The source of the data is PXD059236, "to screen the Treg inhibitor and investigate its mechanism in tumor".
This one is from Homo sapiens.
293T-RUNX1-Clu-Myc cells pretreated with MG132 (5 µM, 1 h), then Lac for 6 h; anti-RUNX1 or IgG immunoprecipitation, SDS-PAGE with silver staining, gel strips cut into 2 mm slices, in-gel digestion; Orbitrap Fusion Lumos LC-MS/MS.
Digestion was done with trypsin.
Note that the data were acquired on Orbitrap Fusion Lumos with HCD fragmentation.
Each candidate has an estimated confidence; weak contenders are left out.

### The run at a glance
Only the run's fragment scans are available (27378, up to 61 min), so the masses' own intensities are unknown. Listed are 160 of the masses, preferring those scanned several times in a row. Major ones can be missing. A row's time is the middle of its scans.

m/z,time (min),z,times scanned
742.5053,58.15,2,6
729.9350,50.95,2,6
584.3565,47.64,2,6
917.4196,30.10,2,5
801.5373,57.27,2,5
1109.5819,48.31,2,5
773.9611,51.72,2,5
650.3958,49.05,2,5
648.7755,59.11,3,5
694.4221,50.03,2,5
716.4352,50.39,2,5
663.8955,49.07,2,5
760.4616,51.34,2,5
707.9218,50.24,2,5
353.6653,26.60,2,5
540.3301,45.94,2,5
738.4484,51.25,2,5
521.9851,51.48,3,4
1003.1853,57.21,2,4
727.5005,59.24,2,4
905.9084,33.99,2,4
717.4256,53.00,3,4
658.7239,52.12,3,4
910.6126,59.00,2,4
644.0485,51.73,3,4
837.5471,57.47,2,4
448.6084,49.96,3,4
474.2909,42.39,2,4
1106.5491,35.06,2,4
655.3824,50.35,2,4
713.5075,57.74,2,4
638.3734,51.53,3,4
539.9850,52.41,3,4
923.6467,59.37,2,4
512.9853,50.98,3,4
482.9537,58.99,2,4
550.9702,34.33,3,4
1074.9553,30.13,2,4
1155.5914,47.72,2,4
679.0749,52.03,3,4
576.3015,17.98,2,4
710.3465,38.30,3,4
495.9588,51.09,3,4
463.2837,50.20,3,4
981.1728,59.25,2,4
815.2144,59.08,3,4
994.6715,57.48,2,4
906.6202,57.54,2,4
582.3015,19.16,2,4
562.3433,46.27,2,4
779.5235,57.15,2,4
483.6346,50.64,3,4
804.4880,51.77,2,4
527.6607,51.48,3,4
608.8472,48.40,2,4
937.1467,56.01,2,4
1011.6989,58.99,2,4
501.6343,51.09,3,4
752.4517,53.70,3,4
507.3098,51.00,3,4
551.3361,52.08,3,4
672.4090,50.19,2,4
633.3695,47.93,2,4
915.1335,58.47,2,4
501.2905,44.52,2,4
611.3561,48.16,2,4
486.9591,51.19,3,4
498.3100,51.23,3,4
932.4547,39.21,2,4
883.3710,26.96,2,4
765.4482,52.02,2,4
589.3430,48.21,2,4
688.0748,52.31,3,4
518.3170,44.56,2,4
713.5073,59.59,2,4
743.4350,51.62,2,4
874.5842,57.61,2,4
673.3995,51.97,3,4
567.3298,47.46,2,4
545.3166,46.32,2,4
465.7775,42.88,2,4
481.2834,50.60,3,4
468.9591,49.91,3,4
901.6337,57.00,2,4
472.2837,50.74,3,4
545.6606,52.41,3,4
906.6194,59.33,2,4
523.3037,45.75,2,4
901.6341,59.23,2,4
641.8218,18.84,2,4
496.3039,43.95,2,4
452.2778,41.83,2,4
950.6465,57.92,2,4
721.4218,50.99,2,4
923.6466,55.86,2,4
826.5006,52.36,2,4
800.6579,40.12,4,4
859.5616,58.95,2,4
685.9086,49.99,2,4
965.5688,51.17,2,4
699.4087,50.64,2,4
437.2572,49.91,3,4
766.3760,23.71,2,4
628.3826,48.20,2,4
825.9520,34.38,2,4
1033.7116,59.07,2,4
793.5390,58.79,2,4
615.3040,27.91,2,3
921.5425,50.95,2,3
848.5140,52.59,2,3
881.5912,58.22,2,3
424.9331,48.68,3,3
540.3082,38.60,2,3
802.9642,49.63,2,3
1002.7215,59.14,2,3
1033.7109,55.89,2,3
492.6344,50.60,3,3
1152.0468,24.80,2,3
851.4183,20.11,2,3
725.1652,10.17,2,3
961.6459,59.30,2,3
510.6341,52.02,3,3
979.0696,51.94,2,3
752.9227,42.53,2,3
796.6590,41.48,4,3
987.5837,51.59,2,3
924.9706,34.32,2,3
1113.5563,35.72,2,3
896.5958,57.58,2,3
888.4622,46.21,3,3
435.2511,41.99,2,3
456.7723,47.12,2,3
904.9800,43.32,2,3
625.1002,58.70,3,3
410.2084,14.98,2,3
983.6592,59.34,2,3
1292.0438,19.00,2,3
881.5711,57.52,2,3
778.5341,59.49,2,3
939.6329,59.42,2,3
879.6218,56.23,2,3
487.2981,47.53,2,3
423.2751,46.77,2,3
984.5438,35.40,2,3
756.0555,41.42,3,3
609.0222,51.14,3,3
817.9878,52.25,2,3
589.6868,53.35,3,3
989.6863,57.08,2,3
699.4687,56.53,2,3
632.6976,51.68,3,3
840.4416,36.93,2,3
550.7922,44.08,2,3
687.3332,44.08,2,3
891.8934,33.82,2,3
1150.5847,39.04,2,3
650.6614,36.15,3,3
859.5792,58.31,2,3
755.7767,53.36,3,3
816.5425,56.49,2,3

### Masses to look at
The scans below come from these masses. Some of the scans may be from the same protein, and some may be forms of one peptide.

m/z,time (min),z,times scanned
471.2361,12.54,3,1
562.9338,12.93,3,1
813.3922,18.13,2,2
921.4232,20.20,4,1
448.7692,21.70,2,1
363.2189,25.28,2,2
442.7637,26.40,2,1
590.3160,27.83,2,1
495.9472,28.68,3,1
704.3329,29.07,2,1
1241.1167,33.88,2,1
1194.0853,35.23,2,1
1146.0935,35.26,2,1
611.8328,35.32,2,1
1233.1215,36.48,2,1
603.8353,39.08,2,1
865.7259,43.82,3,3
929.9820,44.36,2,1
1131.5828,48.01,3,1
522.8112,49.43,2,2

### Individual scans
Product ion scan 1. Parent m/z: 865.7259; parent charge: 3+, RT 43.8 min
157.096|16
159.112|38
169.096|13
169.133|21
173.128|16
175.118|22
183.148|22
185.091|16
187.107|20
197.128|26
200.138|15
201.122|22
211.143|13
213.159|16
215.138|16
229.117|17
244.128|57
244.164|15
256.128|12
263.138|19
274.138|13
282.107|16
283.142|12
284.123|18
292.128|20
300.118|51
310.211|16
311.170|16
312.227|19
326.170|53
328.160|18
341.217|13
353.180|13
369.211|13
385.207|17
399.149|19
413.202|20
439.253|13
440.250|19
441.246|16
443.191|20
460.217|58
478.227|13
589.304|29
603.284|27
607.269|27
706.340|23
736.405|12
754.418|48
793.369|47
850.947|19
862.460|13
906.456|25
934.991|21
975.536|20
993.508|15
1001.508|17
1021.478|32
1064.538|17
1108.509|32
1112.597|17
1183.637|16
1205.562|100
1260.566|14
Peaks accounted for: -
Match: unknown

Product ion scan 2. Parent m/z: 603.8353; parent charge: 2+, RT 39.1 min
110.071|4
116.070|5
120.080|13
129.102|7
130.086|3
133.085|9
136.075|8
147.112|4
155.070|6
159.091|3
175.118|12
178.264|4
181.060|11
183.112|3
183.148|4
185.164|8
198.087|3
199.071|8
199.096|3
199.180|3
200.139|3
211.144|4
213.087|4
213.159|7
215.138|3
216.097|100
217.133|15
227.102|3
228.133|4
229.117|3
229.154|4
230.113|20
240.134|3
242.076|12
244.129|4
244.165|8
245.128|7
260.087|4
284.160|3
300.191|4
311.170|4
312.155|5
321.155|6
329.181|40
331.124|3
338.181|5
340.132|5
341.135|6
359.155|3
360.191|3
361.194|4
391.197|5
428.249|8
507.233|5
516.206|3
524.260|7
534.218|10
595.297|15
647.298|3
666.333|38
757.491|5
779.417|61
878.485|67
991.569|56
Peaks accounted for:
  175.118 y1 +R
  338.181 y2 +Y
  524.260 y3 +W
  595.297 y4 +A
  666.333 y5 +A
  779.417 y6 +I
  878.485 y7 +V
  991.569 y8 +I
  216.097 b2 +SQ
  329.181 b3 +I
  428.249 b4 +V
  321.155 y2-NH3
  507.233 y3-NH3
  198.087 b2-H2O
  199.071 b2-NH3
  311.170 b3-H2O
  312.155 b3-NH3
  185.164 internal IV-CO
  213.159 internal IV
  136.075 Y immonium
  159.091 W immonium
Match: SQIVIAAWYR
Probability: 99%
Source protein: Unconventional myosin-Ib (MYO1B, O43795)

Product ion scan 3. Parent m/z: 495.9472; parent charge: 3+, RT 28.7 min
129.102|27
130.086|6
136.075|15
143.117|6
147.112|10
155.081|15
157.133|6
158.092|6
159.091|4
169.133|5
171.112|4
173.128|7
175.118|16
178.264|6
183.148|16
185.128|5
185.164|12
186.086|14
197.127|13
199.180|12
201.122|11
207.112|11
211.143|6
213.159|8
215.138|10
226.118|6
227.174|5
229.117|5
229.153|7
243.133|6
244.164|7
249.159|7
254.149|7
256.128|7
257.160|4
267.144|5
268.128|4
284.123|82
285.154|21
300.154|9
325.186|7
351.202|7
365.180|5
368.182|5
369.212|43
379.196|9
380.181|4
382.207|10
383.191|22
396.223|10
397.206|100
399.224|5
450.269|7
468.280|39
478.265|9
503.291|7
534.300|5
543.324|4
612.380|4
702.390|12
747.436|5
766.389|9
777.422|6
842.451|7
Peaks accounted for:
  175.118 y1 +R
  503.291 y4 +SQI
  185.128 b2 +LA
  379.196 b7²⁺
  158.092 y1-NH3
  157.133 a2
Match: LAGEKEELLSQIR
Probability: 65%
Could also be: none of these, probability 35%
Source protein: Leucine-rich repeat flightless-interacting protein 2 (LRRFIP2, Q9Y608), if the peptide is right

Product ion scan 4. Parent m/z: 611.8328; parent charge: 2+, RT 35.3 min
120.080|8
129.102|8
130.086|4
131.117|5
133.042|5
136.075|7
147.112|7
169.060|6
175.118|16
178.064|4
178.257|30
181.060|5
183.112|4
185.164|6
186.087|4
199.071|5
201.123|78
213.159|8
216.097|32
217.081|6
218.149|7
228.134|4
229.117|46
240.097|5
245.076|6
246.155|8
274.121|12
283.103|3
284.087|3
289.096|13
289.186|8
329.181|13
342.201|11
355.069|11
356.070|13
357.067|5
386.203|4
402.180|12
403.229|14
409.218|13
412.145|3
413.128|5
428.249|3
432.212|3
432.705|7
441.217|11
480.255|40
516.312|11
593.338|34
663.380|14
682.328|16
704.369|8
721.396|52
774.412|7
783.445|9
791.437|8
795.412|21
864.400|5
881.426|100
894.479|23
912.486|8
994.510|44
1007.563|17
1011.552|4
Relative to scan 2, this peptide measures about 16.00 Da heavier. Recurring here: that scan's b2, b3, b4 and y1. Moved by the same mass: scan 2's y5 to 682.328, y6 to 795.412, y7 to 894.479, y8 to 1007.563.
Peaks accounted for:
  175.118 y1 +R
  682.328 y5
  795.412 y6 +I
  894.479 y7 +V
  1007.563 y8 +I
  216.097 b2 +SQ
  329.181 b3 +I
  428.249 b4 +V
  199.071 b2-NH3
  136.075 Y immonium
Match: SQIVIAAW(+15.99)YR
Probability: 70%
Could also be: none of these, probability 30%
Source protein: Unconventional myosin-Ib (MYO1B, O43795), if the peptide is right

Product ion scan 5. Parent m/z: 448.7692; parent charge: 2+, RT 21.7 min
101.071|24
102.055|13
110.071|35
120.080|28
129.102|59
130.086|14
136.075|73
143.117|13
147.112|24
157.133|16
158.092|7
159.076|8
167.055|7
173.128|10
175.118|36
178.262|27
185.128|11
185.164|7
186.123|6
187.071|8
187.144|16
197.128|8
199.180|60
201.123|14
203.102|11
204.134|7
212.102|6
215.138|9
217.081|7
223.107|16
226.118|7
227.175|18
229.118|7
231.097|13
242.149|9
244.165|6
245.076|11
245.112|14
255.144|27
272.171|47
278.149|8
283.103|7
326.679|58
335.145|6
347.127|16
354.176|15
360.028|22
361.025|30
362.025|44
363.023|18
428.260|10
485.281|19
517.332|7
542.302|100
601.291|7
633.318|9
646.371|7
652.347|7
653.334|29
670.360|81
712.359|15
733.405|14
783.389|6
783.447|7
Peaks accounted for:
  175.118 y1 +R
  272.171 y2 +P
  428.260 y4 +GV
  485.281 y5 +G
  542.302 y6 +G
  670.360 y7 +Q
  783.447 y8 +L
  227.175 b2 +LL
  158.092 y1-NH3
  255.144 y2-NH3
  653.334 y7-NH3
  199.180 a2
  101.071 Q immonium
Match: LLQGGGVPR
Probability: 99%
Source protein: Growth hormone-regulated TBC protein 1 (GRTP1, Q5TC63)

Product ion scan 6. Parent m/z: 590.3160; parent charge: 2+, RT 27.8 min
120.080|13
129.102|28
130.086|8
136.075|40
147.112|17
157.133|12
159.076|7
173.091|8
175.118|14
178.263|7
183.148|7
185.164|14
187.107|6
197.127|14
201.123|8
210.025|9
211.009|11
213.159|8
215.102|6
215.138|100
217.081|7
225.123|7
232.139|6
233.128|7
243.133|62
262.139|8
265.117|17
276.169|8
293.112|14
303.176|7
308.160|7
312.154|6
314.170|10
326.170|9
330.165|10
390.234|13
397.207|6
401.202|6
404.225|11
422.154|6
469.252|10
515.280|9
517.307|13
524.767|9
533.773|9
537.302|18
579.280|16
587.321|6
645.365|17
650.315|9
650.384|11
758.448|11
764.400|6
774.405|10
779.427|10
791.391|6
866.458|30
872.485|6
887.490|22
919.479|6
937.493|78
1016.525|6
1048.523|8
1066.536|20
Peaks accounted for:
  147.112 y1 +K
  262.139 y2 +D
  390.234 y3 +K
  537.302 y4 +F
  650.384 y5 +L
  779.427 y6 +E
  866.458 y7 +S
  937.493 y8 +A
  469.252 y8²⁺
  1066.536 y9 +E
  533.773 y9²⁺
  243.133 b2 +LE
  314.170 b3 +A
  401.202 b4 +S
  129.102 y1-H2O
  130.086 y1-NH3
  919.479 y8-H2O
  1048.523 y9-H2O
  524.767 y9-H2O²⁺
  225.123 b2-H2O
  215.138 a2
  159.076 internal AS
  217.081 internal SE
  276.169 internal FK
  312.154 internal SEL-H2O
  330.165 internal SEL
  120.080 F immonium
Match: LEASELFKDK
Probability: 99%
Source protein: Unconventional myosin-Ib (MYO1B, O43795)

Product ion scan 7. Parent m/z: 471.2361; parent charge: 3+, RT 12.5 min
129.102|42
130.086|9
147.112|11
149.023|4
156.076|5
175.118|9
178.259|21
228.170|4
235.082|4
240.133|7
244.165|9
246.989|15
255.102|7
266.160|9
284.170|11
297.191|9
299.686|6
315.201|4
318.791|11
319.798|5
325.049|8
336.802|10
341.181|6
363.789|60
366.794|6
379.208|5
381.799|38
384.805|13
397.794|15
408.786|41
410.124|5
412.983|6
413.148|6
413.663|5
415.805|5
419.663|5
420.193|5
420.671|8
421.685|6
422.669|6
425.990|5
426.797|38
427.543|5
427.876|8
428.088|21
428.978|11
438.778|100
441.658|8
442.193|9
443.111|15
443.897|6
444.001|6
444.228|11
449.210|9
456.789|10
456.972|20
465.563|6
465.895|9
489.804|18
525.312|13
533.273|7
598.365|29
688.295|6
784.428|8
Peaks accounted for:
  147.112 y1 +K
  284.170 y2 +H
  525.312 y4 +LQ
  129.102 y1-H2O
  130.086 y1-NH3
  266.160 y2-H2O
  240.133 b2-NH3
  465.563 p-NH3³⁺
  465.895 p-NH3³⁺ isotope
Match: QKHM(+15.99)C(+57.02)SVLQHK
Probability: 90%
Source protein: Leucine-rich repeat flightless-interacting protein 2 (LRRFIP2, Q9Y608)

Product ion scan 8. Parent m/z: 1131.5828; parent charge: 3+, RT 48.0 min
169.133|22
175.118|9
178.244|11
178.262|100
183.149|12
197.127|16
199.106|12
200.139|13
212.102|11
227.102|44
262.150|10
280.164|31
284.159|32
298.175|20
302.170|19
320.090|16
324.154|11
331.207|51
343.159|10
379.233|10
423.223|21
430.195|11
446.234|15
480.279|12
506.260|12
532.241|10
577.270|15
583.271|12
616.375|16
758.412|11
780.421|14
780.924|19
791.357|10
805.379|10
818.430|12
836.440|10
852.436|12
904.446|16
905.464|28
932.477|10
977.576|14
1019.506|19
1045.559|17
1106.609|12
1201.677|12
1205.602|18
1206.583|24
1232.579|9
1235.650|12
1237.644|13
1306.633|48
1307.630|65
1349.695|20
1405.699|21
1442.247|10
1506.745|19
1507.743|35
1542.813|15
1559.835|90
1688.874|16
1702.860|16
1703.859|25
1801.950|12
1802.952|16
Peaks accounted for:
  616.375 y5
  977.576 y8 +TFI
  1106.609 y9 +E
  1235.650 y10 +E
  1349.695 y11 +N
  1559.835 y13 +PL
  780.421 y13²⁺
  1688.874 y14 +E
  1801.950 y15 +L
  302.170 b3 +TSL
  791.357 b7
  904.446 b8 +I
  1232.579 b12
  480.279 y8-H2O²⁺
  1542.813 y13-NH3
  836.440 y14-NH3²⁺
  284.159 b3-H2O
  320.090 internal GDM(+15.99)
  343.159 internal LDN
  583.271 internal PLNEE
  780.924 y13²⁺ isotope
  1802.952 y15 isotope
Match: TSLLDNM(+15.99)IGVGDM(+15.99)VLLEPLNEETFINNLKK
Probability: 90%
Source protein: Unconventional myosin-Ib (MYO1B, O43795)

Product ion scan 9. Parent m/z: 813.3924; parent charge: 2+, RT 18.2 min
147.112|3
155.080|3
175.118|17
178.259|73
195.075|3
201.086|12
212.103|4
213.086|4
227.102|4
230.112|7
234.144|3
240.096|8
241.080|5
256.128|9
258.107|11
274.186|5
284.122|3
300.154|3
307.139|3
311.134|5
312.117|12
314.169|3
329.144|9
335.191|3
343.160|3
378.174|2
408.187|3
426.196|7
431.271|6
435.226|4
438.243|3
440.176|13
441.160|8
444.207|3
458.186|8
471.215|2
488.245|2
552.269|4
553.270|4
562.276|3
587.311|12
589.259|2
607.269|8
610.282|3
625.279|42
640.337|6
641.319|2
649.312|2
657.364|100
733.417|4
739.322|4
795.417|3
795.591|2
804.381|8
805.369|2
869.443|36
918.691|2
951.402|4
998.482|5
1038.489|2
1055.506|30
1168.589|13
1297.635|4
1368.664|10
Peaks accounted for:
  175.118 y1 +R
  431.271 y3 +QK
  657.364 y5 +PE
  869.443 y7 +PD
  435.226 y7²⁺
  998.482 y8 +E
  1055.506 y9 +G
  1168.589 y10 +L
  1297.635 y11 +E
  1368.664 y12 +A
  258.107 b2 +QE
  329.144 b3 +A
  458.186 b4 +E
  640.337 y5-NH3
  240.096 b2-H2O
  241.080 b2-NH3
  311.134 b3-H2O
  312.117 b3-NH3
  440.176 b4-H2O
  441.160 b4-NH3
  610.282 b6-H2O
  739.322 b7-H2O
  951.402 b9-H2O
  230.112 a2
  804.381 p-H2O²⁺
  201.086 internal EA
  213.086 internal PD
  227.102 internal EP
  284.122 internal GEP
  300.154 internal ELG
  314.169 internal AEL
Match: QEAELGEPDPEQKR
Probability: 99%
Source protein: Myosin phosphatase Rho-interacting protein (MPRIP, Q6WCQ1)

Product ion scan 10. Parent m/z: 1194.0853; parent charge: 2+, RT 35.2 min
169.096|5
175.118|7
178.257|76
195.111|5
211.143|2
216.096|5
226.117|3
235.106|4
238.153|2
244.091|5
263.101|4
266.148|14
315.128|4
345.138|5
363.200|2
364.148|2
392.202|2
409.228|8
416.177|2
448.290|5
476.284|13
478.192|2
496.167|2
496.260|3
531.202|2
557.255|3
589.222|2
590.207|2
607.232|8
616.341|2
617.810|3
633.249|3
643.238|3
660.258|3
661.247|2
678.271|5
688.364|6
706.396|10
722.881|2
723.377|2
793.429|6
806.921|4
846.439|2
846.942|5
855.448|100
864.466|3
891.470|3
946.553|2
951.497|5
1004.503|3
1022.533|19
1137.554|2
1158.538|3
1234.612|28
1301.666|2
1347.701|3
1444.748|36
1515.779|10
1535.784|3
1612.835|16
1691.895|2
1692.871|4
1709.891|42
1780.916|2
Peaks accounted for:
  175.118 y1 +R
  409.228 y3 +PH
  496.260 y4 +S
  706.396 y6 +PL
  793.429 y7 +S
  864.466 y8 +A
  951.497 y9 +S
  1022.533 y10 +A
  1137.554 y11 +D
  1234.612 y12 +P
  617.810 y12²⁺
  1347.701 y13 +L
  1444.748 y14 +P
  722.881 y14²⁺
  1515.779 y15 +A
  1612.835 y16 +P
  806.921 y16²⁺
  1709.891 y17 +P
  855.448 y17²⁺
  1780.916 y18 +A
  263.101 b2 +DF
  364.148 b3 +T
  478.192 b4 +N
  607.232 b5 +E
  678.271 b6 +A
  392.202 y3-NH3
  1692.871 y17-NH3
  846.439 y17-H2O²⁺
  846.942 y17-NH3²⁺
  589.222 b5-H2O
  590.207 b5-NH3
  660.258 b6-H2O
  661.247 b6-NH3
  235.106 a2
  169.096 internal AP
  195.111 internal PP
  211.143 internal PL
  216.096 internal TN
  244.091 internal NE
  266.148 internal APP
  315.128 internal NEA
  345.138 internal TNE
  363.200 internal PPAP
  416.177 internal TNEA
  476.284 internal PPAPL
  723.377 y14²⁺ isotope
Match: DFTNEAPPAPLPDASASPLSPHR
Probability: 99%
Source protein: Myosin phosphatase Rho-interacting protein (MPRIP, Q6WCQ1)

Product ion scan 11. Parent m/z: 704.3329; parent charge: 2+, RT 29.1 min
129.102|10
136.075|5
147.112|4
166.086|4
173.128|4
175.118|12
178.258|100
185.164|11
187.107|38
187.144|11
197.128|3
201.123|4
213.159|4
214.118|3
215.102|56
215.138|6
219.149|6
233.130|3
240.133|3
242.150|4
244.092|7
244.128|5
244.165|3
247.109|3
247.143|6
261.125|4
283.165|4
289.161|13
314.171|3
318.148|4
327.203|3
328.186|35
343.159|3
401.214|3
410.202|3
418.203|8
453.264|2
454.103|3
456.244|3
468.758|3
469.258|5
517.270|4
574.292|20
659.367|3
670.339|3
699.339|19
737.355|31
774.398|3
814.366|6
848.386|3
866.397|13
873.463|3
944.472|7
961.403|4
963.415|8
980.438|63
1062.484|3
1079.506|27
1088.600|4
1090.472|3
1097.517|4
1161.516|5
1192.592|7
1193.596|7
Peaks accounted for:
  175.118 y1 +R
  401.214 y3 +PE
  699.339 y6 +PNS
  814.366 y7 +D
  961.403 y8 +M(+15.99)
  1161.516 y10 +SL
  247.143 b2 +VF
  1097.517 y10-CH4SO
  219.149 a2
Match: VFSLM(+15.99)DPNSPER
Probability: 90%
Source protein: Golgi to ER traffic protein 4 homolog (GET4, Q7L5D6)

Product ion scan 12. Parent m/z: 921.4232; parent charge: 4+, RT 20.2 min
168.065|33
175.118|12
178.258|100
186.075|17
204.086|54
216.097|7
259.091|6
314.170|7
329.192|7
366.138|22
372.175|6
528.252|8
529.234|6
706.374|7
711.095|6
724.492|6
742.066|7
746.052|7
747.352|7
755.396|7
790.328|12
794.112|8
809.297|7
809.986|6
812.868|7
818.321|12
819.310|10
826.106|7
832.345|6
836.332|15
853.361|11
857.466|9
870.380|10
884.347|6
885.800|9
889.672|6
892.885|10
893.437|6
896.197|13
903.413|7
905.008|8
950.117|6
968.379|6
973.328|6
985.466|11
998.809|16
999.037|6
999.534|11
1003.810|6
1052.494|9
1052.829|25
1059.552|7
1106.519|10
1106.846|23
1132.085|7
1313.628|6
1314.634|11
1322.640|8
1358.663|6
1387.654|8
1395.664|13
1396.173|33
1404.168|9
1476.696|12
Peaks accounted for: -
Match: no reliable match

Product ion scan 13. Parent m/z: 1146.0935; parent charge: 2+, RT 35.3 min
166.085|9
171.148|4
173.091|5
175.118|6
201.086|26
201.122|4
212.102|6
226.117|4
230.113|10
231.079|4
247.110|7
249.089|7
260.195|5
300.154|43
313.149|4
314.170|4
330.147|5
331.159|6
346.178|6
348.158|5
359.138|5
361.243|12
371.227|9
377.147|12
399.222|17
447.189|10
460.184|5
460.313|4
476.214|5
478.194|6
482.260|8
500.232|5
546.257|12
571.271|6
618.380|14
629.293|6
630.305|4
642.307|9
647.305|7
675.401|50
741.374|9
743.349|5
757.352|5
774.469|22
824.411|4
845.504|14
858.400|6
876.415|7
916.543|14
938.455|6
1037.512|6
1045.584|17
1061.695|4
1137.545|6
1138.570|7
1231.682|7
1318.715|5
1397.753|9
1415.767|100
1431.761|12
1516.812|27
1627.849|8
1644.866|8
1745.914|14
Peaks accounted for:
  1045.584 y11
  1231.682 y13 +SV
  1318.715 y14 +S
  1415.767 y15 +P
  1516.812 y16 +T
  1644.866 y17 +Q
  1745.914 y18 +T
  300.154 b3 +ADI
  399.222 b4 +V
  546.257 b5 +M(+15.99)
  647.305 b6 +T
  876.415 b8 +QT
  1397.753 y15-H2O
  1627.849 y17-NH3
  482.260 b5-CH4SO
  629.293 b6-H2O
  757.352 b7-H2O
  858.400 b8-H2O
  371.227 a4
  201.122 internal TV
  212.102 internal TQ-H2O
  230.113 internal TQ
  231.079 internal M(+15.99)T-H2O
  247.110 internal VM(+15.99)
  249.089 internal M(+15.99)T
  313.149 internal TQT-H2O
  330.147 internal VM(+15.99)T-H2O
  331.159 internal TQT
  348.158 internal VM(+15.99)T
  359.138 internal M(+15.99)TQ-H2O
  377.147 internal M(+15.99)TQ
  476.214 internal VM(+15.99)TQ
  478.194 internal M(+15.99)TQT
Match: ADIVM(+15.99)TQTPSSVSAAVGGTVTIK(+42.01)
Probability: 90%

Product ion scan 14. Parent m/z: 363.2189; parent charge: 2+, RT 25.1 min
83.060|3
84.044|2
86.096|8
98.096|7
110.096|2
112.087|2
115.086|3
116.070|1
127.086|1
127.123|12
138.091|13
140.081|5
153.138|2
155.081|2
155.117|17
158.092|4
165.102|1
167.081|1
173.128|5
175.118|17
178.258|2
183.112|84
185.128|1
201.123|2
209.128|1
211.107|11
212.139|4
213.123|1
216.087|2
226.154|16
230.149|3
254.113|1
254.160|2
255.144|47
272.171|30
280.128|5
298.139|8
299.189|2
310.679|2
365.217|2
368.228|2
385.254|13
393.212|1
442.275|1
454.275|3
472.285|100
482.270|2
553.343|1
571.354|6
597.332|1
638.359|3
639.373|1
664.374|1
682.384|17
Peaks accounted for:
  175.118 y1 +R
  272.171 y2 +P
  385.254 y3 +L
  442.275 y4 +G
  158.092 y1-NH3
  254.160 y2-H2O
  255.144 y2-NH3
  368.228 y3-NH3
  86.096 L/I immonium
  112.087 R-NH3 immonium
Match: VPSGLPR
Probability: 60%
Could also be: none of these, probability 40%
Source protein: Podocan (PODN, Q7Z5L7), if the peptide is right

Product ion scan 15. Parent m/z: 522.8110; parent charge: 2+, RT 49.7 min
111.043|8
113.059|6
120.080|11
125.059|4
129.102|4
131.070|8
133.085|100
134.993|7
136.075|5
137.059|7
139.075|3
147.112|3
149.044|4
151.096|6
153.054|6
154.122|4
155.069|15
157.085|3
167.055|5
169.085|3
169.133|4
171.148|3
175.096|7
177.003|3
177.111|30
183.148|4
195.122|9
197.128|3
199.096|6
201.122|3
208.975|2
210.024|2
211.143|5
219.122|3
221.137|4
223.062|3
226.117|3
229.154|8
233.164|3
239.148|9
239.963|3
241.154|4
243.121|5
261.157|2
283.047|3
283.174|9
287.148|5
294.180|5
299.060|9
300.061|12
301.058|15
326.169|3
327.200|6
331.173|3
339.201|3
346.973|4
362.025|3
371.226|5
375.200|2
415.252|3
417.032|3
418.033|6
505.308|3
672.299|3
Peaks accounted for: -
Match: no reliable match

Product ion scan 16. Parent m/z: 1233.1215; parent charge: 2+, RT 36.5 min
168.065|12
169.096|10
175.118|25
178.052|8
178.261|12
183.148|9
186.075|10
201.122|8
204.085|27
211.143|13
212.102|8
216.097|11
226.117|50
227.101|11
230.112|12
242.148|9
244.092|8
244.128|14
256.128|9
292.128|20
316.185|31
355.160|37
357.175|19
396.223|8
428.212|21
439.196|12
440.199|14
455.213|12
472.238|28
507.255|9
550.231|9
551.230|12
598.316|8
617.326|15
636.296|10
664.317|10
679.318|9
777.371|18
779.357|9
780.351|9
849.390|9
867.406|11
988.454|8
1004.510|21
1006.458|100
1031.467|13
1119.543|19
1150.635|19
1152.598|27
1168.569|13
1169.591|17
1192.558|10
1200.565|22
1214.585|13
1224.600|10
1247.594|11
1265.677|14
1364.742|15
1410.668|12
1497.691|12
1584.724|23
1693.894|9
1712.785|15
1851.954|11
Peaks accounted for:
  175.118 y1 +R
  679.318 y6
  1006.458 y9 +PTE
  1119.543 y10 +I
  1247.594 y11 +Q
  1410.668 y12 +Y
  1497.691 y13 +S
  1584.724 y14 +S
  1712.785 y15 +Q
  988.454 y9-H2O
  1224.600 p-NH3²⁺
  256.128 internal PAS
  357.175 internal PAST
  598.316 internal PASTLQ
Match: VLAPASTLQSSYQIPTENSMTAR
Probability: 90%
Source protein: Desmoglein-2 (DSG2, Q14126)

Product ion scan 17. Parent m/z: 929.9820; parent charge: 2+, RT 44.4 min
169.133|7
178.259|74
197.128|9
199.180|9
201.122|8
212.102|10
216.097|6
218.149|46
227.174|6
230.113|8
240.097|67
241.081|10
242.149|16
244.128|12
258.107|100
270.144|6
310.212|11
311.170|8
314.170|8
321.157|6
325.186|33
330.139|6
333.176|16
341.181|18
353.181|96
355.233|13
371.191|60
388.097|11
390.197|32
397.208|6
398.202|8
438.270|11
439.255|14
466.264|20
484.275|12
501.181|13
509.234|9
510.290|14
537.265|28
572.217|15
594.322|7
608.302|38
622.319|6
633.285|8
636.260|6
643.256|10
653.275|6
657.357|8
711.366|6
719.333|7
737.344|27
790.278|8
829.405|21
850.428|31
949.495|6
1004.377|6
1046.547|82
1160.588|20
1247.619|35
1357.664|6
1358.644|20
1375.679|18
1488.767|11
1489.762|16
Peaks accounted for:
  218.149 y2 +AK
  333.176 y3 +N(+0.98)
  390.197 y4 +G
  537.265 y5 +F
  608.302 y6 +A
  737.344 y7 +E
  850.428 y8 +L
  949.495 y9 +V
  1046.547 y10 +P
  1160.588 y11 +N
  1247.619 y12 +S
  1375.679 y13 +Q
  1488.767 y14 +L
  258.107 b2 +EQ
  371.191 b3 +L
  484.275 b4 +L
  201.122 y2-NH3
  719.333 y7-H2O
  1357.664 y13-H2O
  1358.644 y13-NH3
  240.097 b2-H2O
  241.081 b2-NH3
  353.181 b3-H2O
  466.264 b4-H2O
  594.322 b5-H2O
  230.113 a2
  169.133 internal PV-CO
  197.128 internal PV
  199.180 internal LL-CO
  212.102 internal NP
  216.097 internal QS
  227.174 internal LL
  242.149 internal QL
  310.212 internal PVL
  311.170 internal NPV
  314.170 internal LEA
  330.139 internal QSN
  355.233 internal QLL
  398.202 internal SNPV
  439.255 internal PVLE
  510.290 internal PVLEA
  657.357 internal PVLEAF
  1489.762 y14 isotope
Match: EQLLQSNPVLEAFGN(+0.98)AK
Probability: 99%
Source protein: Unconventional myosin-Ib (MYO1B, O43795) (or a close relative)

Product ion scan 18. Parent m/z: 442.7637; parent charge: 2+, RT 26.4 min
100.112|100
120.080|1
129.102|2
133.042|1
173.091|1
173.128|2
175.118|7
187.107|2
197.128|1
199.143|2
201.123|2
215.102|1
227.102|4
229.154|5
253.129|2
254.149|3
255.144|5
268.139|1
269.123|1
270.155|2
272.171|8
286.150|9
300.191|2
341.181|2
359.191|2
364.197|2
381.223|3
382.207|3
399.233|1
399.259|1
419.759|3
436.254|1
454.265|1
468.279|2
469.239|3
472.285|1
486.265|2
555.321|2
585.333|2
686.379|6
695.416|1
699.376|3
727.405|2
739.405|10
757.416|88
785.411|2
Peaks accounted for: -
Match: unknown

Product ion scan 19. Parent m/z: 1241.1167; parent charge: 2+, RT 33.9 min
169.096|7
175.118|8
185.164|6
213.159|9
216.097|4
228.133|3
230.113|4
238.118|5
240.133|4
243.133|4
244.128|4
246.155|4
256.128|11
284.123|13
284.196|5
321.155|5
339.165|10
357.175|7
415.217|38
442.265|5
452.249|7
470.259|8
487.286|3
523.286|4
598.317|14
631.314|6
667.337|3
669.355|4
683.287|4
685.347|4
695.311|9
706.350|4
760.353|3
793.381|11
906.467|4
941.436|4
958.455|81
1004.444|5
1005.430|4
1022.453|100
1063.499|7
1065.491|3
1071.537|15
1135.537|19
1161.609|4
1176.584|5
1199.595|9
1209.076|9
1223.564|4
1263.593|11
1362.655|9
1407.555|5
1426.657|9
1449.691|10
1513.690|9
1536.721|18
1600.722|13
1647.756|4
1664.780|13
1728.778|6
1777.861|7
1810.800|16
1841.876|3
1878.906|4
Relative to scan 16, this peptide measures about 15.99 Da heavier. The peaks in common include that scan's y1. Shifted by that mass: scan 16's y6 to 695.311, y9 to 1022.453, y10 to 1135.537, y11 to 1263.593, y12 to 1426.657.
Peaks accounted for:
  175.118 y1 +R
  246.155 y2 +A
  695.311 y6
  1022.453 y9 +PTE
  1135.537 y10 +I
  1263.593 y11 +Q
  1426.657 y12 +Y
  1513.690 y13 +S
  1600.722 y14 +S
  1728.778 y15 +Q
  1841.876 y16 +L
  213.159 b2 +VL
  284.196 b3 +A
  631.314 y6-CH4SO
  760.353 y7-CH4SO
  958.455 y9-CH4SO
  1004.444 y9-H2O
  1005.430 y9-NH3
  1071.537 y10-CH4SO
  1199.595 y11-CH4SO
  1362.655 y12-CH4SO
  1449.691 y13-CH4SO
  1536.721 y14-CH4SO
  1664.780 y15-CH4SO
  1777.861 y16-CH4SO
  1878.906 y17-CH4SO
  185.164 a2
  238.118 internal PAS-H2O
  240.133 internal APA
  256.128 internal PAS
  357.175 internal PAST
  470.259 internal PASTL
  598.317 internal PASTLQ
Match: VLAPASTLQSSYQIPTENSM(+15.99)TAR
Probability: 99%
Source protein: Desmoglein-2 (DSG2, Q14126)

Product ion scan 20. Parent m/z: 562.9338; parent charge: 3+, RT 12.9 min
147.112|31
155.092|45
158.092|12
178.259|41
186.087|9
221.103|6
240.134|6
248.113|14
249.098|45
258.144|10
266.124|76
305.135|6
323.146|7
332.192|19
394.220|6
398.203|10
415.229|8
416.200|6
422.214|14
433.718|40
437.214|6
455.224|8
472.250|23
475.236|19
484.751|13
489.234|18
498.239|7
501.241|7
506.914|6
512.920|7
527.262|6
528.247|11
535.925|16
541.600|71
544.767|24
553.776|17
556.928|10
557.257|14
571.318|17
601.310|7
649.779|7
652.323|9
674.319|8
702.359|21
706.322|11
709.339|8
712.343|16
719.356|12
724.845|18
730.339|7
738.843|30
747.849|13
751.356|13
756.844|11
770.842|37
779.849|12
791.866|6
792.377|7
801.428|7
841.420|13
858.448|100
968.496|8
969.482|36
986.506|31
Peaks accounted for:
  147.112 y1 +K
  751.356 y11²⁺
  501.241 y11³⁺
  186.087 b2 +NA
  323.146 b3 +H
  649.779 b10²⁺
  706.322 b11²⁺ +L
  770.842 b12²⁺ +E
  258.144 y2-H2O
  674.319 y10-NH3²⁺
  719.356 y11-CH4SO²⁺
  305.135 b3-H2O
  158.092 a2
  541.600 p-CH4SO³⁺
  556.928 p-H2O³⁺
  557.257 p-NH3³⁺
Match: NAHREEM(+15.99)ERELEK
Probability: 90%
Source protein: Myosin phosphatase Rho-interacting protein (MPRIP, Q6WCQ1)

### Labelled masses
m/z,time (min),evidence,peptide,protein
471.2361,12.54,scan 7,QKHM(+15.99)C(+57.02)SVLQHK,LRRFIP2
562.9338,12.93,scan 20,NAHREEM(+15.99)ERELEK,MPRIP
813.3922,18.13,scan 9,QEAELGEPDPEQKR,MPRIP
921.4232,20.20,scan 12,unlabelled,-
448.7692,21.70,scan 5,LLQGGGVPR,GRTP1
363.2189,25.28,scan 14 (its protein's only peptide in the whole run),VPSGLPR (uncertain),"PODN, if the peptide is right (rests on one peptide)"
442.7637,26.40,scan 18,unlabelled,-
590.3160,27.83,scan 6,LEASELFKDK,MYO1B
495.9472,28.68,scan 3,LAGEKEELLSQIR (uncertain),"LRRFIP2, if the peptide is right"
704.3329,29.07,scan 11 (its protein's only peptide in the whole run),VFSLM(+15.99)DPNSPER,GET4 (rests on one peptide)
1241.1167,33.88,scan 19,VLAPASTLQSSYQIPTENSM(+15.99)TAR,DSG2
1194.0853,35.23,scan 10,DFTNEAPPAPLPDASASPLSPHR,MPRIP
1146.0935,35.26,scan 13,ADIVM(+15.99)TQTPSSVSAAVGGTVTIK(+42.01),-
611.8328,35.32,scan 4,SQIVIAAW(+15.99)YR (uncertain),"MYO1B, if the peptide is right"
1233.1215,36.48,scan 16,VLAPASTLQSSYQIPTENSMTAR,DSG2
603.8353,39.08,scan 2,SQIVIAAWYR,MYO1B
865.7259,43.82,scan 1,unlabelled,-
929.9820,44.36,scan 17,EQLLQSNPVLEAFGN(+0.98)AK,MYO1B (or a close relative)
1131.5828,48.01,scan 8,TSLLDNM(+15.99)IGVGDM(+15.99)VLLEPLNEETFINNLKK,MYO1B
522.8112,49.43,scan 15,unlabelled,-

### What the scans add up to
- Scans 2, 6, 8 and 17: 4 peptides of Unconventional myosin-Ib (MYO1B, O43795). These scans cover residues 8-37, 140-156, 730-739 and 942-951 of its 1136 residues. 1 of the peptides could also come from a close relative. Scan 4 may belong here too.
- Scans 9, 10 and 20: 3 peptides of Myosin phosphatase Rho-interacting protein (MPRIP, Q6WCQ1). These scans cover residues 346-368, 515-528 and 777-789 of its 1025 residues.